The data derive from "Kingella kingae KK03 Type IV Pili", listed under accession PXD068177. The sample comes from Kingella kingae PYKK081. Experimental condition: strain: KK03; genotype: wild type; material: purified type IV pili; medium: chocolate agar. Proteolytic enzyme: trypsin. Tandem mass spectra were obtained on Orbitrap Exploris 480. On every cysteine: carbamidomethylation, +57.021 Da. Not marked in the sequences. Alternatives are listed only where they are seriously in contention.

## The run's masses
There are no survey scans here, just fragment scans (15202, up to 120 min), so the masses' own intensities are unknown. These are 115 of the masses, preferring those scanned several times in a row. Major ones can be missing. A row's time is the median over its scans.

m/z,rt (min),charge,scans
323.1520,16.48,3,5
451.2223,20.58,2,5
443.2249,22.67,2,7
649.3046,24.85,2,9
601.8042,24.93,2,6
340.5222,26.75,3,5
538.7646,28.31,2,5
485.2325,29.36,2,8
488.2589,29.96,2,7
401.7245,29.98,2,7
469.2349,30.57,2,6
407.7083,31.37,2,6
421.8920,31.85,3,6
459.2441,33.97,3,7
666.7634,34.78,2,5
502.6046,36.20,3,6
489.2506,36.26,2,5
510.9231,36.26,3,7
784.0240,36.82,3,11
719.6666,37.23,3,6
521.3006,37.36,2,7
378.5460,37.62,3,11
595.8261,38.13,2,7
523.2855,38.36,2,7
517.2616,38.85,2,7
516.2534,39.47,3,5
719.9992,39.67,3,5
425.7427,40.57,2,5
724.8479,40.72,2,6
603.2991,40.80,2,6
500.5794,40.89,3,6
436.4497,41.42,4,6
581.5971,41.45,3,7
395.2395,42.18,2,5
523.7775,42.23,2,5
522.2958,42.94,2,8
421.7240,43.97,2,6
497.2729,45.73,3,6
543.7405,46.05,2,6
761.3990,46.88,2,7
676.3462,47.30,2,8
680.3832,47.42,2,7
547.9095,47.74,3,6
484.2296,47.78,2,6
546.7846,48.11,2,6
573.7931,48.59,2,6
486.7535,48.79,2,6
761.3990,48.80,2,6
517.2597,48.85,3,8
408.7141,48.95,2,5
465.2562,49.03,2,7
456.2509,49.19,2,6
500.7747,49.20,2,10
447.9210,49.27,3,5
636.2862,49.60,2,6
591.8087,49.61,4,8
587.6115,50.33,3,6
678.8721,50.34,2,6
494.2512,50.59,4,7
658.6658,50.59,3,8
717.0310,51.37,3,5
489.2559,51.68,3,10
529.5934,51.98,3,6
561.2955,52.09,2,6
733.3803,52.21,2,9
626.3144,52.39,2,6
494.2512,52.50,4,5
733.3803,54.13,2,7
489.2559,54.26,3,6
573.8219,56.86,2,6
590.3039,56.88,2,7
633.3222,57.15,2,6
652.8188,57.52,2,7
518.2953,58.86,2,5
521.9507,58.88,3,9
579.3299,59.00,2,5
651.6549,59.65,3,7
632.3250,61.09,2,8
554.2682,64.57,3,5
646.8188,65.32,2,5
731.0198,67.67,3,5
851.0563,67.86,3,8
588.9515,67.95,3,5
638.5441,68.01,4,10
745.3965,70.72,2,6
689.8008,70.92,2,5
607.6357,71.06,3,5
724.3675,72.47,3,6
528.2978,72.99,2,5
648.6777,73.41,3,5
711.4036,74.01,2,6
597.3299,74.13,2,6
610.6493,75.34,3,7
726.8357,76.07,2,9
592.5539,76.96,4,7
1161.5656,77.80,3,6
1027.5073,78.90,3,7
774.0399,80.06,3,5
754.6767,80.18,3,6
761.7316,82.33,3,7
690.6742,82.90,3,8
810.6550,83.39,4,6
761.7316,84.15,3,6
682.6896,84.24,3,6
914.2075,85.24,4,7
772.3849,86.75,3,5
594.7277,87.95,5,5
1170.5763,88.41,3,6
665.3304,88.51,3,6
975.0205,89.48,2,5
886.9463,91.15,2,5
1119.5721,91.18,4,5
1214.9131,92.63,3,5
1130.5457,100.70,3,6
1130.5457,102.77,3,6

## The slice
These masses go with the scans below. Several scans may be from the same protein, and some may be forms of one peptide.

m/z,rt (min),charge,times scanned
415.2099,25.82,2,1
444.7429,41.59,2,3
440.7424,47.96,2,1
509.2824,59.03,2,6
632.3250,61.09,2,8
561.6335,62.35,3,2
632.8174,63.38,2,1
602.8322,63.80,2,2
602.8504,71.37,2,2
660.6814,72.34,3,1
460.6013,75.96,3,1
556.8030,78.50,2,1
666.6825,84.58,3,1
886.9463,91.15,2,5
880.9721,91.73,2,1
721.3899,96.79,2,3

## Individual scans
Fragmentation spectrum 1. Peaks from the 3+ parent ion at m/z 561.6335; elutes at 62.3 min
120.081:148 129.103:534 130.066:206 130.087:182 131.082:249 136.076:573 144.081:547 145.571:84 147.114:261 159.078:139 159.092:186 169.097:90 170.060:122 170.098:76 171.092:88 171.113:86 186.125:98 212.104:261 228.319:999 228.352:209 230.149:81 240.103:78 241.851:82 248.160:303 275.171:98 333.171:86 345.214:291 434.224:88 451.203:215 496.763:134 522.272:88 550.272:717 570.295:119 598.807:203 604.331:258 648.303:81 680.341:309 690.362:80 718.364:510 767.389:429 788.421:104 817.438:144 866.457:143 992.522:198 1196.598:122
Peak assignments:
mz,ion
147.114,y1 +K
248.160,y2 +T
434.224,y4 +GE
604.331,y6 +GL
767.389,y7 +Y
866.457,y8 +V
451.203,b4
550.272,b5 +V
718.364,b7 +PA
817.438,b8 +V
129.103,y1-H2O
130.087,y1-NH3
230.149,y2-H2O
136.076,imm Y
Sequences that fit:
#1 HNAQVPAVVYGLGETK, near certain, 99%

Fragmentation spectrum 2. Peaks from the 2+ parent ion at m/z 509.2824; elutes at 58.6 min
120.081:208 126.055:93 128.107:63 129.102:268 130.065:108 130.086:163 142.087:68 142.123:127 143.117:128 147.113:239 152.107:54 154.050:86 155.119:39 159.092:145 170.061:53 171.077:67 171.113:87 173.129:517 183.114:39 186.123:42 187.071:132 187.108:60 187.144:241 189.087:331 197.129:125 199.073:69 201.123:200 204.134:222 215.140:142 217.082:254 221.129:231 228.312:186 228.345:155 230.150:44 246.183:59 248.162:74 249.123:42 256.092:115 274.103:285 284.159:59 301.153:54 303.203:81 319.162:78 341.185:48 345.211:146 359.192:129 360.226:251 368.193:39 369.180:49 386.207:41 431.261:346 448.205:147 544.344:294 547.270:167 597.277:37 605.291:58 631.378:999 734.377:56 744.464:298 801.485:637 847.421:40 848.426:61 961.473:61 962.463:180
Peak assignments: none made
Sequences that fit: unidentified

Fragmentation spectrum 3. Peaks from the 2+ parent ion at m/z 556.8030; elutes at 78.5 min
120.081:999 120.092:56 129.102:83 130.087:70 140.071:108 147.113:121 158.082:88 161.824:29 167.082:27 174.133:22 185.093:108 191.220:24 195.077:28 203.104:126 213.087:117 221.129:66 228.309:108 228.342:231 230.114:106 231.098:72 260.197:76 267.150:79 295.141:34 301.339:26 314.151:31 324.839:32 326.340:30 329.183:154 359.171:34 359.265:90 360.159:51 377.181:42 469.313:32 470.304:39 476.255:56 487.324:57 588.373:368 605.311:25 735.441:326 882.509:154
Peak assignments:
mz,ion
147.113,y1 +K
260.197,y2 +L
359.265,y3 +V
487.324,y4 +Q
588.373,y5 +T
735.441,y6 +F
882.509,y7 +F
231.098,b2 +ET
129.102,y1-H2O
130.087,y1-NH3
469.313,y4-H2O
213.087,b2-H2O
360.159,b3-H2O
203.104,a2
230.114,internal TQ
329.183,internal TQV
359.171,internal FTQ-H2O
377.181,internal FTQ
120.081,imm F
Sequences that fit:
#1 ETFFTQVLK, near certain, 99%

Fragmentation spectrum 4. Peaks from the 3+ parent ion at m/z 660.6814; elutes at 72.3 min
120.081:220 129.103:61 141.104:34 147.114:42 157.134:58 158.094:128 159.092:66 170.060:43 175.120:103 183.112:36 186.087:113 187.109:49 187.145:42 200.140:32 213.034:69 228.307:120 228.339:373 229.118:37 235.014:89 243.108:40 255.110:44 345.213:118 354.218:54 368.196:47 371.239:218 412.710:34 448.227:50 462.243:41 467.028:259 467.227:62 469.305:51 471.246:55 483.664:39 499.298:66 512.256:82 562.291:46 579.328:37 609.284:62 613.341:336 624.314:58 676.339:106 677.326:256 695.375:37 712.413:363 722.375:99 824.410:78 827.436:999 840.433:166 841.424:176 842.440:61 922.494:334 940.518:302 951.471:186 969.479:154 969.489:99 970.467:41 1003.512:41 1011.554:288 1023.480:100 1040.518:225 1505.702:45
Peak assignments:
mz,ion
175.120,y1 +R
371.239,y3 +PV
499.298,y4 +Q
613.341,y5 +N
712.413,y6 +V
827.436,y7 +D
940.518,y8 +I
1011.554,y9 +A
579.328,b5
841.424,b7 +DF
969.479,b8 +Q
1040.518,b9 +A
158.094,y1-NH3
354.218,y3-NH3
695.375,y6-NH3
922.494,y8-H2O
462.243,y8-NH3++
448.227,b4-H2O
562.291,b5-NH3
676.339,b6-H2O
677.326,b6-NH3
951.471,b8-H2O
1023.480,b9-NH3
512.256,b9-NH3++
200.140,a2
229.118,internal ID
243.108,internal NQ
467.227,internal THID
120.081,imm F
Sequences that fit:
#1 QVTHIDFQAIDVNQPVR, near certain, 99%

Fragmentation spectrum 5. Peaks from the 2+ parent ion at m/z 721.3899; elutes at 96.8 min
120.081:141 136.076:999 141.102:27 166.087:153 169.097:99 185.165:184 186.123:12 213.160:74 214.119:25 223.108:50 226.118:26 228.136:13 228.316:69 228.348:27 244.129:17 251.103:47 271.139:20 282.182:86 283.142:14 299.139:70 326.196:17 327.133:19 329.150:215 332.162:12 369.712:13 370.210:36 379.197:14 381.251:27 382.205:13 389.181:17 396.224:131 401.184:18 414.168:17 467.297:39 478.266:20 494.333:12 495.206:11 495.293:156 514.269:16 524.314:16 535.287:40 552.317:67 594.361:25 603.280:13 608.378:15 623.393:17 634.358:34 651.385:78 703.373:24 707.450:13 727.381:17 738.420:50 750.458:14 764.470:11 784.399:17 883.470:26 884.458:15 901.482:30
Peak assignments:
mz,ion
166.087,y1 +F
329.150,y2 +Y
213.160,b2 +VI
381.251,b4 +PA
494.333,b5 +I
608.378,b6 +N
707.450,b7 +V
764.470,b8 +G
185.165,a2
141.102,internal PA-CO
169.097,internal PA
186.123,internal NV-CO
214.119,internal NV
223.108,internal SY-CO
226.118,internal GVS-H2O
228.136,internal IN
244.129,internal GVS
251.103,internal SY
271.139,internal NVG
282.182,internal IPA
299.139,internal YY-CO
327.133,internal YY
370.210,internal NVGV
396.224,internal PAIN
414.168,internal SYY
495.293,internal PAINV
552.317,internal PAINVG
120.081,imm F
136.076,imm Y
Sequences that fit:
#1 VIPAINVGVSYYF, near certain, 99%

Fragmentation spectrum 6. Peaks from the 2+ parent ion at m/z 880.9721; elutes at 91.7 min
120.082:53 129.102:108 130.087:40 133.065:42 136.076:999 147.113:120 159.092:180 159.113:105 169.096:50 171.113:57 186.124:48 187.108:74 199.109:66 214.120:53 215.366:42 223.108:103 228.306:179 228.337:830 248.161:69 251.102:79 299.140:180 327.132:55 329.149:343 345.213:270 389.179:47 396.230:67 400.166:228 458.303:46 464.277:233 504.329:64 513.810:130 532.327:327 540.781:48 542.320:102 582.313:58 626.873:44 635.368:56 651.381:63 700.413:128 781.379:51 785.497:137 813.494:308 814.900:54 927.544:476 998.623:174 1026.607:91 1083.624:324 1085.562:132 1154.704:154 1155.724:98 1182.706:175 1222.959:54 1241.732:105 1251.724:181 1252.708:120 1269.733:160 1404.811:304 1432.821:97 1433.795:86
Compared with scan 5, the neutral mass is about 319.16 Da heavier. Recurring here: that scan's y2. Moved by the same mass: scan 5's b2 to 532.327 (b4 here), b4 to 700.413 (b6 here), b5 to 813.494 (b7 here), b6 to 927.544 (b8 here), b7 to 1026.607 (b9 here).
Peak assignments:
mz,ion
329.149,y2 +YF
532.327,b4
700.413,b6 +PA
813.494,b7 +I
927.544,b8 +N
464.277,b8++
1026.607,b9 +V
513.810,b9++
1083.624,b10 +G
542.320,b10++
1182.706,b11 +V
1269.733,b12 +S
635.368,b12++
1432.821,b13 +Y
1251.724,b12-H2O
1252.708,b12-NH3
504.329,a4
1154.704,a11
1241.732,a12
159.113,internal VS-CO
169.096,internal PA
186.124,internal NV-CO
187.108,internal VS
214.120,internal NV
223.108,internal SY-CO
251.102,internal SY
299.140,internal YY-CO
327.132,internal YY
120.082,imm F
136.076,imm Y
Sequences that fit:
#1 YRVIPAINVGVSYYF, near certain, 99%

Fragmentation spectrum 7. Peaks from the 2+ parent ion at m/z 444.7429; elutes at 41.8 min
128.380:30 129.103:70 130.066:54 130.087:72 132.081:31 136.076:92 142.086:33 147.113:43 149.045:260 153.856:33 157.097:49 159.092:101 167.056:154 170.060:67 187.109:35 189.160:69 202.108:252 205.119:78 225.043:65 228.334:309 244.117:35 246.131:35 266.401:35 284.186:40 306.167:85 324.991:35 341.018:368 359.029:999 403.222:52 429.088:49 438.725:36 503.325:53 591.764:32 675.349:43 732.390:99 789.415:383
Peak assignments: none made
Sequences that fit: unknown

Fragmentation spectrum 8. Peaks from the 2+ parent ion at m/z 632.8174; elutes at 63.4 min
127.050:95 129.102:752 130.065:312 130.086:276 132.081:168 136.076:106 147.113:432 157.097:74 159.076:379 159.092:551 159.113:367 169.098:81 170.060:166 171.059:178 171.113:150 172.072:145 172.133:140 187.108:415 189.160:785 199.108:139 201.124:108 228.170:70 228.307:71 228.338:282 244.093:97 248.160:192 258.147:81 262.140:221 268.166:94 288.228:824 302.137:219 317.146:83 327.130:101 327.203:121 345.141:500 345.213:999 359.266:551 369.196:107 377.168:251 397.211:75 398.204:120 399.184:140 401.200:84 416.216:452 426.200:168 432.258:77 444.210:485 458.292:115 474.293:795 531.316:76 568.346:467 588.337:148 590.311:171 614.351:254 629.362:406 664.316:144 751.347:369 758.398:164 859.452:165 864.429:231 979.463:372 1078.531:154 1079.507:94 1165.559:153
Peak assignments:
mz,ion
147.113,y1 +K
262.140,y2 +D
377.168,y3 +N(deam)
664.316,y6 +SSL
751.347,y7 +S
864.429,y8 +L
979.463,y9 +D
1078.531,y10 +V
1165.559,y11 +S
187.108,b2 +VS
401.200,b4 +VD
129.102,y1-H2O
130.086,y1-NH3
169.098,b2-H2O
268.166,b3-H2O
159.113,a2
302.137,internal SVD
Sequences that fit:
#1 VSVDLSSSLN(deam)DK, near certain, 99%

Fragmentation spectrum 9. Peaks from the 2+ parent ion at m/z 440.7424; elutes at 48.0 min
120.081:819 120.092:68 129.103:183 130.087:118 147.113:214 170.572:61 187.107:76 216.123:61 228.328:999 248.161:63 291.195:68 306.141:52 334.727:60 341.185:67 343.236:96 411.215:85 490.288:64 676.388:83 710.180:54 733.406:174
Peak assignments:
mz,ion
147.113,y1 +K
248.161,y2 +T
490.288,y4 +EL
676.388,y6 +SV
733.406,y7 +G
129.103,y1-H2O
130.087,y1-NH3
343.236,y3-H2O
187.107,internal SV
120.081,imm F
Sequences that fit:
#1 FGSVELTK, very likely, 95%

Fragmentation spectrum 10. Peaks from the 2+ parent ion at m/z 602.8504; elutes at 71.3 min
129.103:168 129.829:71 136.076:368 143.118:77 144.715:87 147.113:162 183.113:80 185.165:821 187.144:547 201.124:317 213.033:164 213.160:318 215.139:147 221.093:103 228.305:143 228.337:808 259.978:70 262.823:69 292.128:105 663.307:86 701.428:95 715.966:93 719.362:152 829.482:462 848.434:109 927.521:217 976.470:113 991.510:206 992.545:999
Peak assignments:
mz,ion
147.113,y1 +K
701.428,y6
829.482,y8 +GA
992.545,y9 +Y
213.160,b2 +IV
129.103,y1-H2O
201.124,y2-NH3
185.165,a2
221.093,internal YG
292.128,internal YGA
136.076,imm Y
Sequences that fit:
#1 IVYGALEQIAK, very likely, 90%

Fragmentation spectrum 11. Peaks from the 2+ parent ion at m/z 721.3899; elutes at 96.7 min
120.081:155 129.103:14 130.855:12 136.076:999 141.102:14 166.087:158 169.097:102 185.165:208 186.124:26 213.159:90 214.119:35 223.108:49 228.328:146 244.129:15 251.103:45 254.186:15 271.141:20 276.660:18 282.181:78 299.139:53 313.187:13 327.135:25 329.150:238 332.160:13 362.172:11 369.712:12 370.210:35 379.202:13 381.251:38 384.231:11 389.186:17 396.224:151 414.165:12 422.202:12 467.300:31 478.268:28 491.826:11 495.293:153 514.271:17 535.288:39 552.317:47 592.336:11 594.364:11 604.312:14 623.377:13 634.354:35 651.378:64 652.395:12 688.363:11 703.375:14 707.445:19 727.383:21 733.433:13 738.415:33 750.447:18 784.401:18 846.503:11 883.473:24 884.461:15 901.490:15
The same precursor as scan 5 and at about the same time. Shared peaks include that scan's b2, b4, b7, y1 and y2.
Peak assignments:
mz,ion
166.087,y1 +F
329.150,y2 +Y
213.159,b2 +VI
381.251,b4 +PA
707.445,b7 +INV
846.503,b9-NH3
185.165,a2
141.102,internal PA-CO
169.097,internal PA
186.124,internal NV-CO
214.119,internal NV
223.108,internal SY-CO
244.129,internal GVS
251.103,internal SY
271.141,internal NVG
282.181,internal IPA
299.139,internal YY-CO
327.135,internal YY
370.210,internal NVGV
396.224,internal PAIN
414.165,internal SYY
495.293,internal PAINV
552.317,internal PAINVG
120.081,imm F
136.076,imm Y
Sequences that fit:
#1 VIPAINVGVSYYF, very likely, 90%

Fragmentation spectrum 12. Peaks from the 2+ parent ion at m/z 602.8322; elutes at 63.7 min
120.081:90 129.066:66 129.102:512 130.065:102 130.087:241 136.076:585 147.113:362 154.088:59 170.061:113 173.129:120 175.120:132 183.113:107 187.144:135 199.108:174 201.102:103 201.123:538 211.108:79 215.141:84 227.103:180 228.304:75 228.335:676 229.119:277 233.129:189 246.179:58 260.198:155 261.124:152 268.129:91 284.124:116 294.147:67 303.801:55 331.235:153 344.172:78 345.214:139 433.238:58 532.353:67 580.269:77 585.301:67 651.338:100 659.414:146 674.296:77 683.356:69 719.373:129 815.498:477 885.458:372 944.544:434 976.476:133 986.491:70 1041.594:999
Peak assignments:
mz,ion
147.113,y1 +K
260.198,y2 +L
331.235,y3 +A
659.414,y6 +QSI
815.498,y8 +GV
944.544,y9 +E
1041.594,y10 +P
261.124,b2 +YP
129.102,y1-H2O
130.087,y1-NH3
233.129,a2
173.129,internal SI-CO
183.113,internal SI-H2O
199.108,internal PE-CO
201.123,internal SI
227.103,internal PE
284.124,internal PEG
136.076,imm Y
Sequences that fit:
#1 YPEGVQSIALK, near certain, 99%

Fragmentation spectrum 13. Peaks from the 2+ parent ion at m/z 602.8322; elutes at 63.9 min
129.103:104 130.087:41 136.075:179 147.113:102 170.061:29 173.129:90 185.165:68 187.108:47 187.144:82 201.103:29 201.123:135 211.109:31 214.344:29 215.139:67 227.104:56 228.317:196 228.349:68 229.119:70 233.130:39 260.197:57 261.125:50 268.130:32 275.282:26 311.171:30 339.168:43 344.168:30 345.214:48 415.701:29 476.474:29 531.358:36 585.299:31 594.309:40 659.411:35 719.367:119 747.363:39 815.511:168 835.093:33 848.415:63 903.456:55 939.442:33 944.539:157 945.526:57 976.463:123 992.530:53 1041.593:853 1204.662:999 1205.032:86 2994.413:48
Same precursor as scan 12 and at about the same time. Shared peaks include scan 12's b2, y1, y2, y6, y8, y9 and y10.
Peak assignments:
mz,ion
147.113,y1 +K
260.197,y2 +L
531.358,y5 +SIA
659.411,y6 +Q
815.511,y8 +GV
944.539,y9 +E
1041.593,y10 +P
261.125,b2 +YP
129.103,y1-H2O
130.087,y1-NH3
233.130,a2
594.309,prec-NH3++
1204.662,prec
136.075,imm Y
Sequences that fit:
#1 YPEGVQSIALK, near certain, 99%

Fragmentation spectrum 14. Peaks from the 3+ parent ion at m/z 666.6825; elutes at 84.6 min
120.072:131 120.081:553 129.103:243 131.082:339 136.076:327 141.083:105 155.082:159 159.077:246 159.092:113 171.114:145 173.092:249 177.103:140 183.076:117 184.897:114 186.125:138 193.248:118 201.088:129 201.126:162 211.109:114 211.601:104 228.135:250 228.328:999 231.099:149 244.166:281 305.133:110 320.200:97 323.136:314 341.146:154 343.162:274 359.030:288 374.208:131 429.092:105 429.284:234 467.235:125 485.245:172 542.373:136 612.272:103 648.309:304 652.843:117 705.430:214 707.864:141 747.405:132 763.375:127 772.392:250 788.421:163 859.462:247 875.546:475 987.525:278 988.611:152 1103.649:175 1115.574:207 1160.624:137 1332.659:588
Peak assignments:
mz,ion
244.166,y2 +PK
429.284,y4 +GK
542.373,y5 +I
705.430,y6 +Y
875.546,y8 +GI
988.611,y9 +L
1103.649,y10 +D
201.088,b2 +EA
129.103,y1-H2O
183.076,b2-H2O
341.146,b4-H2O
173.092,a2
120.081,imm F
136.076,imm Y
Sequences that fit:
#1 EAGTFGFNADLGIYIGKPK, very likely, 90%

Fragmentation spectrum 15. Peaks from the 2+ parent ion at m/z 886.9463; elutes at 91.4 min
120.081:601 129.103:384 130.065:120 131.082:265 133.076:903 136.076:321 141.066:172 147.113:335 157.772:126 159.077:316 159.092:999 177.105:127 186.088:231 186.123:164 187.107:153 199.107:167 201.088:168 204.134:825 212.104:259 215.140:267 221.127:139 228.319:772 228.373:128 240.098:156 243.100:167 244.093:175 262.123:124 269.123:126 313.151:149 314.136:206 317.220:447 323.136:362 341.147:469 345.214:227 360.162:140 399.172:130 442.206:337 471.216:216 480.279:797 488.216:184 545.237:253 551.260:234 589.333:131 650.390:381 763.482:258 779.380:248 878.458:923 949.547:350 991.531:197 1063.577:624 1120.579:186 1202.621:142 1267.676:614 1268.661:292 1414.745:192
Relative to scan 14, this peptide measures about 225.15 Da lighter. Shared peaks include that scan's b2. Shifted by that mass: scan 14's y4 to 204.134 (y2 here), y5 to 317.220 (y3 here), y6 to 480.279 (y4 here), y8 to 650.390 (y6 here).
Peak assignments:
mz,ion
147.113,y1 +K
204.134,y2 +G
317.220,y3 +I
480.279,y4 +Y
650.390,y6 +GI
763.482,y7 +L
949.547,y9 +AD
1063.577,y10 +N
1267.676,y12 +GF
1414.745,y13 +F
201.088,b2 +EA
129.103,y1-H2O
186.123,y2-H2O
187.107,y2-NH3
240.098,b3-H2O
341.147,b4-H2O
488.216,b5-H2O
545.237,b6-H2O
131.082,internal GT-CO
141.066,internal GT-H2O
159.077,internal GT
186.088,internal NA
120.081,imm F
136.076,imm Y
Sequences that fit:
#1 EAGTFGFNADLGIYIGK, near certain, 99%

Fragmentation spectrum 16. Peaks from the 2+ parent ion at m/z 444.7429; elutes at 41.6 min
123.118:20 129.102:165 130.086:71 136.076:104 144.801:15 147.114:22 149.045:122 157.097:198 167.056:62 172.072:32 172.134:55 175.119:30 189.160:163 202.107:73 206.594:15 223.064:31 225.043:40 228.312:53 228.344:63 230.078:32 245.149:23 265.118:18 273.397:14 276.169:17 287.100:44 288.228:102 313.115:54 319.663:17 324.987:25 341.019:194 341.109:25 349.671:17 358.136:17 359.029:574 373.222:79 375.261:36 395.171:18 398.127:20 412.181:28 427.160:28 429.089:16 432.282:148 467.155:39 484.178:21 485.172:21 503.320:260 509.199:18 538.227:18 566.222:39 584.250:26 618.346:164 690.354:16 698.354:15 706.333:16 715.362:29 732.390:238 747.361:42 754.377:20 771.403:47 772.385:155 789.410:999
Peak assignments: none made
Sequences that fit: not identified

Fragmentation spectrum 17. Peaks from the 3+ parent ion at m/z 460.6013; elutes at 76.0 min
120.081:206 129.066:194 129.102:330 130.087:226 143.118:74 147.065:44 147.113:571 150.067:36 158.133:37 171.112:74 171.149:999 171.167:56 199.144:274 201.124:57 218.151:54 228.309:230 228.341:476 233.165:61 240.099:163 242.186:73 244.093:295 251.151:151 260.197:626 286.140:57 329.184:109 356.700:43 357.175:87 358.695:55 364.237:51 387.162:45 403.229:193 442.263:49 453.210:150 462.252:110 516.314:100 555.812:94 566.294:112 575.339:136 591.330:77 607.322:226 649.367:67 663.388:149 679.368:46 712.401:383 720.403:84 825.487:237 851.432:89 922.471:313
Peak assignments:
mz,ion
147.113,y1 +K
260.197,y2 +I
462.252,y4 +SD
575.339,y5 +L
712.401,y6 +H
356.700,y6++
825.487,y7 +L
555.812,y10++ +GDI
591.330,y11++ +A
199.144,b2 +VV
403.229,b8++
129.102,y1-H2O
130.087,y1-NH3
171.149,a2
242.186,a3
129.066,internal AG
143.118,internal VA-CO
171.112,internal VA
201.124,internal LS
244.093,internal AGD
251.151,internal LH
286.140,internal GDI
357.175,internal AGDI
364.237,internal ILH
453.210,internal HLSD
Sequences that fit:
#1 VVAGDILHLSDIK, near certain, 99%

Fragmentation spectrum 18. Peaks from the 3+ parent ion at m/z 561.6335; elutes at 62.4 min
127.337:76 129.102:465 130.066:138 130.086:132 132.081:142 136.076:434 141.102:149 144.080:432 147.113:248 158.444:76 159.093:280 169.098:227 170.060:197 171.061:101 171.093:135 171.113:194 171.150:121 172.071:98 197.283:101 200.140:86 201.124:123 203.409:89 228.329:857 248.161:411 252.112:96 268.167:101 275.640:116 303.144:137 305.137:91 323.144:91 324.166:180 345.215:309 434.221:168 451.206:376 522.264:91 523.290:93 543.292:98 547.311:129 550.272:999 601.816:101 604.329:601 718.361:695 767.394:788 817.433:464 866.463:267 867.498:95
The same precursor as scan 1 and at about the same time. Recurring here: that scan's b7, b8, y1, y2, y4, y6, y7 and y8.
Peak assignments:
mz,ion
147.113,y1 +K
248.161,y2 +T
434.221,y4 +GE
547.311,y5 +L
604.329,y6 +G
767.394,y7 +Y
866.463,y8 +V
252.112,b2 +HN
323.144,b3 +A
451.206,b4 +Q
550.272,b5 +V
275.640,b5++
324.166,b6++ +P
718.361,b7 +A
817.433,b8 +V
129.102,y1-H2O
130.086,y1-NH3
305.137,b3-H2O
141.102,internal PA-CO
169.098,internal PA
171.113,internal AV
268.167,internal VPA
136.076,imm Y
Sequences that fit:
#1 HNAQVPAVVYGLGETK, near certain, 99%

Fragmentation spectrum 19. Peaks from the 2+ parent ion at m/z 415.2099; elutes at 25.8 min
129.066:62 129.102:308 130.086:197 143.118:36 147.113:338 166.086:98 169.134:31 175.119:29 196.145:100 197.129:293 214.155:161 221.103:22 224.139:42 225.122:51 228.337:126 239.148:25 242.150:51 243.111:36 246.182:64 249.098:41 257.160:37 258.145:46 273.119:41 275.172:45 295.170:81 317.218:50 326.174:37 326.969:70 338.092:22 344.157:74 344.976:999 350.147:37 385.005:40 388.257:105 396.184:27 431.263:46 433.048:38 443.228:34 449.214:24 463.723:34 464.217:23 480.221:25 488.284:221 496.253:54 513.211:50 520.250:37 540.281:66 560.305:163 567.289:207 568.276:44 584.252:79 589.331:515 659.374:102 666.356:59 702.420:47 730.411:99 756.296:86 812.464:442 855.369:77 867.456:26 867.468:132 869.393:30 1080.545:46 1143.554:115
Peak assignments: none made
Sequences that fit: none found

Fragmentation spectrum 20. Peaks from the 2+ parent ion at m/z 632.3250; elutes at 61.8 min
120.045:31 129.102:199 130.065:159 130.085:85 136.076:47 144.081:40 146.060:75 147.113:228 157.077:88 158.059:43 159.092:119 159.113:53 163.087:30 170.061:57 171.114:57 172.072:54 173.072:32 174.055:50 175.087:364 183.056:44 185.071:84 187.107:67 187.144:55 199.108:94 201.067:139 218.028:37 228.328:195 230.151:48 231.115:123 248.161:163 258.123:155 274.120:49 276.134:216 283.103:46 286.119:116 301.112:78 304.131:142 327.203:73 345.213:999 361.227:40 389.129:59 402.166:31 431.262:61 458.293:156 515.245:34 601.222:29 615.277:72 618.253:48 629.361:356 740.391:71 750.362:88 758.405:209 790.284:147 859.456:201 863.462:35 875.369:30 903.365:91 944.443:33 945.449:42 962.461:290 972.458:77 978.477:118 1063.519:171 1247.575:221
Relative to scan 8, this peptide measures about 0.98 Da lighter. Shared peaks include that scan's b2 and y1. Shifted by that mass: scan 8's y7 to 750.362, y8 to 863.462, y9 to 978.477.
Peak assignments:
mz,ion
147.113,y1 +K
750.362,y7
863.462,y8 +L
978.477,y9 +D
187.107,b2 +VS
129.102,y1-H2O
130.085,y1-NH3
159.113,a2
Sequences that fit:
#1 VSVDLSSSLNDK, very likely, 90%

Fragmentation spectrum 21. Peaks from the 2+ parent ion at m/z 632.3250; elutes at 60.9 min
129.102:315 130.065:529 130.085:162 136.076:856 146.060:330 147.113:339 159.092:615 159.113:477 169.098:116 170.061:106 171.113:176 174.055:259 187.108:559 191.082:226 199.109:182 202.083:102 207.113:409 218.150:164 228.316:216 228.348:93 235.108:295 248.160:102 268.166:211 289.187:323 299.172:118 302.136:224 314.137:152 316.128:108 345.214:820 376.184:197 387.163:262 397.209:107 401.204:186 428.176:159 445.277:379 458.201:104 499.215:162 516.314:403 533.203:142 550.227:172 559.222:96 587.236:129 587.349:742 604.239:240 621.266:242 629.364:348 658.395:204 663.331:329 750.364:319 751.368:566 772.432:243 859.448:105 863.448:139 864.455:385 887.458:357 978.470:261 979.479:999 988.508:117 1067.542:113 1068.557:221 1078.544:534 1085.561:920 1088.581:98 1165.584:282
The same precursor as scan 20. The peaks in common include that scan's b2, y1, y7, y8 and y9.
Peak assignments:
mz,ion
147.113,y1 +K
376.184,y3 +ND
663.331,y6 +SSL
750.364,y7 +S
863.448,y8 +L
978.470,y9 +D
187.108,b2 +VS
401.204,b4 +VD
129.102,y1-H2O
130.085,y1-NH3
169.098,b2-H2O
268.166,b3-H2O
159.113,a2
Sequences that fit:
#1 VSVDLSSSLNDK, near certain, 99%

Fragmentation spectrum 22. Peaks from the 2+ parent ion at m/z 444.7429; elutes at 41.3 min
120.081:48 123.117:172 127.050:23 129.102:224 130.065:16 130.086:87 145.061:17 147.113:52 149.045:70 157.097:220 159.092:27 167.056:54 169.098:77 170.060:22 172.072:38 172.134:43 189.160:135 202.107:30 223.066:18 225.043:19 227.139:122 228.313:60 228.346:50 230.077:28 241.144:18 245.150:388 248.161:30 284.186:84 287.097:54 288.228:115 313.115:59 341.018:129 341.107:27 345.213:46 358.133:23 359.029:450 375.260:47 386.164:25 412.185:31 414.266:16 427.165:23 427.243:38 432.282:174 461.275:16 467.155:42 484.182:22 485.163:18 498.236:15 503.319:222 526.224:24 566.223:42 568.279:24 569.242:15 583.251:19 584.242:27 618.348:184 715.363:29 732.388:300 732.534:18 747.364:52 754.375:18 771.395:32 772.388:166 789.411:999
Peak assignments: none made
Sequences that fit: no confident match

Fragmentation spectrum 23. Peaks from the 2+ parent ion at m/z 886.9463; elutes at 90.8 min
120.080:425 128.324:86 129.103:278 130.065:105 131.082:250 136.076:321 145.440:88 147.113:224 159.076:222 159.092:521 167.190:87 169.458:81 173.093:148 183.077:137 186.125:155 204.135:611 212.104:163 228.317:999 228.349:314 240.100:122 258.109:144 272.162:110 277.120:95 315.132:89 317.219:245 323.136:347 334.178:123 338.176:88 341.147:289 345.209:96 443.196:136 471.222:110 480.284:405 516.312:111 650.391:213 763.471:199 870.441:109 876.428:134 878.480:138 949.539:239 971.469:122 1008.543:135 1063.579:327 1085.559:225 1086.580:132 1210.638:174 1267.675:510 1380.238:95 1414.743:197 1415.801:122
The same precursor as scan 15. Recurring here: that scan's y3, y4, y6, y7, y9, y10, y12 and y13.
Peak assignments:
mz,ion
147.113,y1 +K
204.135,y2 +G
317.219,y3 +I
480.284,y4 +Y
650.391,y6 +GI
763.471,y7 +L
949.539,y9 +AD
1063.579,y10 +N
1210.638,y11 +F
1267.675,y12 +G
1414.743,y13 +F
258.109,b3 +EAG
129.103,y1-H2O
186.125,y2-H2O
183.077,b2-H2O
240.100,b3-H2O
341.147,b4-H2O
173.093,a2
131.082,internal GT-CO
159.076,internal GT
334.178,internal GIY
120.080,imm F
136.076,imm Y
Sequences that fit:
#1 EAGTFGFNADLGIYIGK, near certain, 99%

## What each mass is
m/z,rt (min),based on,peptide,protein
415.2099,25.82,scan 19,not assigned,-
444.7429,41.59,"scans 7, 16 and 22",not assigned,-
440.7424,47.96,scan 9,FGSVELTK,rpsG
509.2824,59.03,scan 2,not assigned,-
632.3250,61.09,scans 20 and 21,VSVDLSSSLNDK,Outer membrane protein beta-barrel domain-containing protein (A0AAX2J7N4)
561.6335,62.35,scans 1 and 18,HNAQVPAVVYGLGETK,rplY
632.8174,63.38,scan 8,VSVDLSSSLN(deam)DK,Outer membrane protein beta-barrel domain-containing protein (A0AAX2J7N4)
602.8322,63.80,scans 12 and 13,YPEGVQSIALK,rplY
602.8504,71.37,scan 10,IVYGALEQIAK,rpsG
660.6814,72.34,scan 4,QVTHIDFQAIDVNQPVR,rplY
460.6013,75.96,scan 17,VVAGDILHLSDIK,rplY
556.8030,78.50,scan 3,ETFFTQVLK,rplY
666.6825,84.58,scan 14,EAGTFGFNADLGIYIGKPK,Outer membrane protein beta-barrel domain-containing protein (A0AAX2J7N4)
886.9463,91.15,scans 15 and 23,EAGTFGFNADLGIYIGK,Outer membrane protein beta-barrel domain-containing protein (A0AAX2J7N4)
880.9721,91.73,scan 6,YRVIPAINVGVSYYF,Outer membrane protein beta-barrel domain-containing protein (A0AAX2J7N4)
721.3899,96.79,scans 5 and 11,VIPAINVGVSYYF,Outer membrane protein beta-barrel domain-containing protein (A0AAX2J7N4)

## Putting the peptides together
- Scans 1, 3, 4, 12, 13, 17 and 18: 5 peptides of Large ribosomal subunit protein bL25 (rplY, A0AAX2J641). These scans cover residues 22-37, 53-61, 84-100 and 150-173 of its 188 residues.
- Scans 5, 6, 8, 11, 14, 15, 20, 21 and 23: 5 peptides of Outer membrane protein beta-barrel domain-containing protein (NCTC10529_01693, A0AAX2J7N4). These scans cover residues 164-194 and 226-240 of its 240 residues.
- Scans 9 and 10: 2 peptides of Small ribosomal subunit protein uS7 (rpsG, A0AAX2J2A0). These scans cover residues 18-25 and 42-52 of its 157 residues.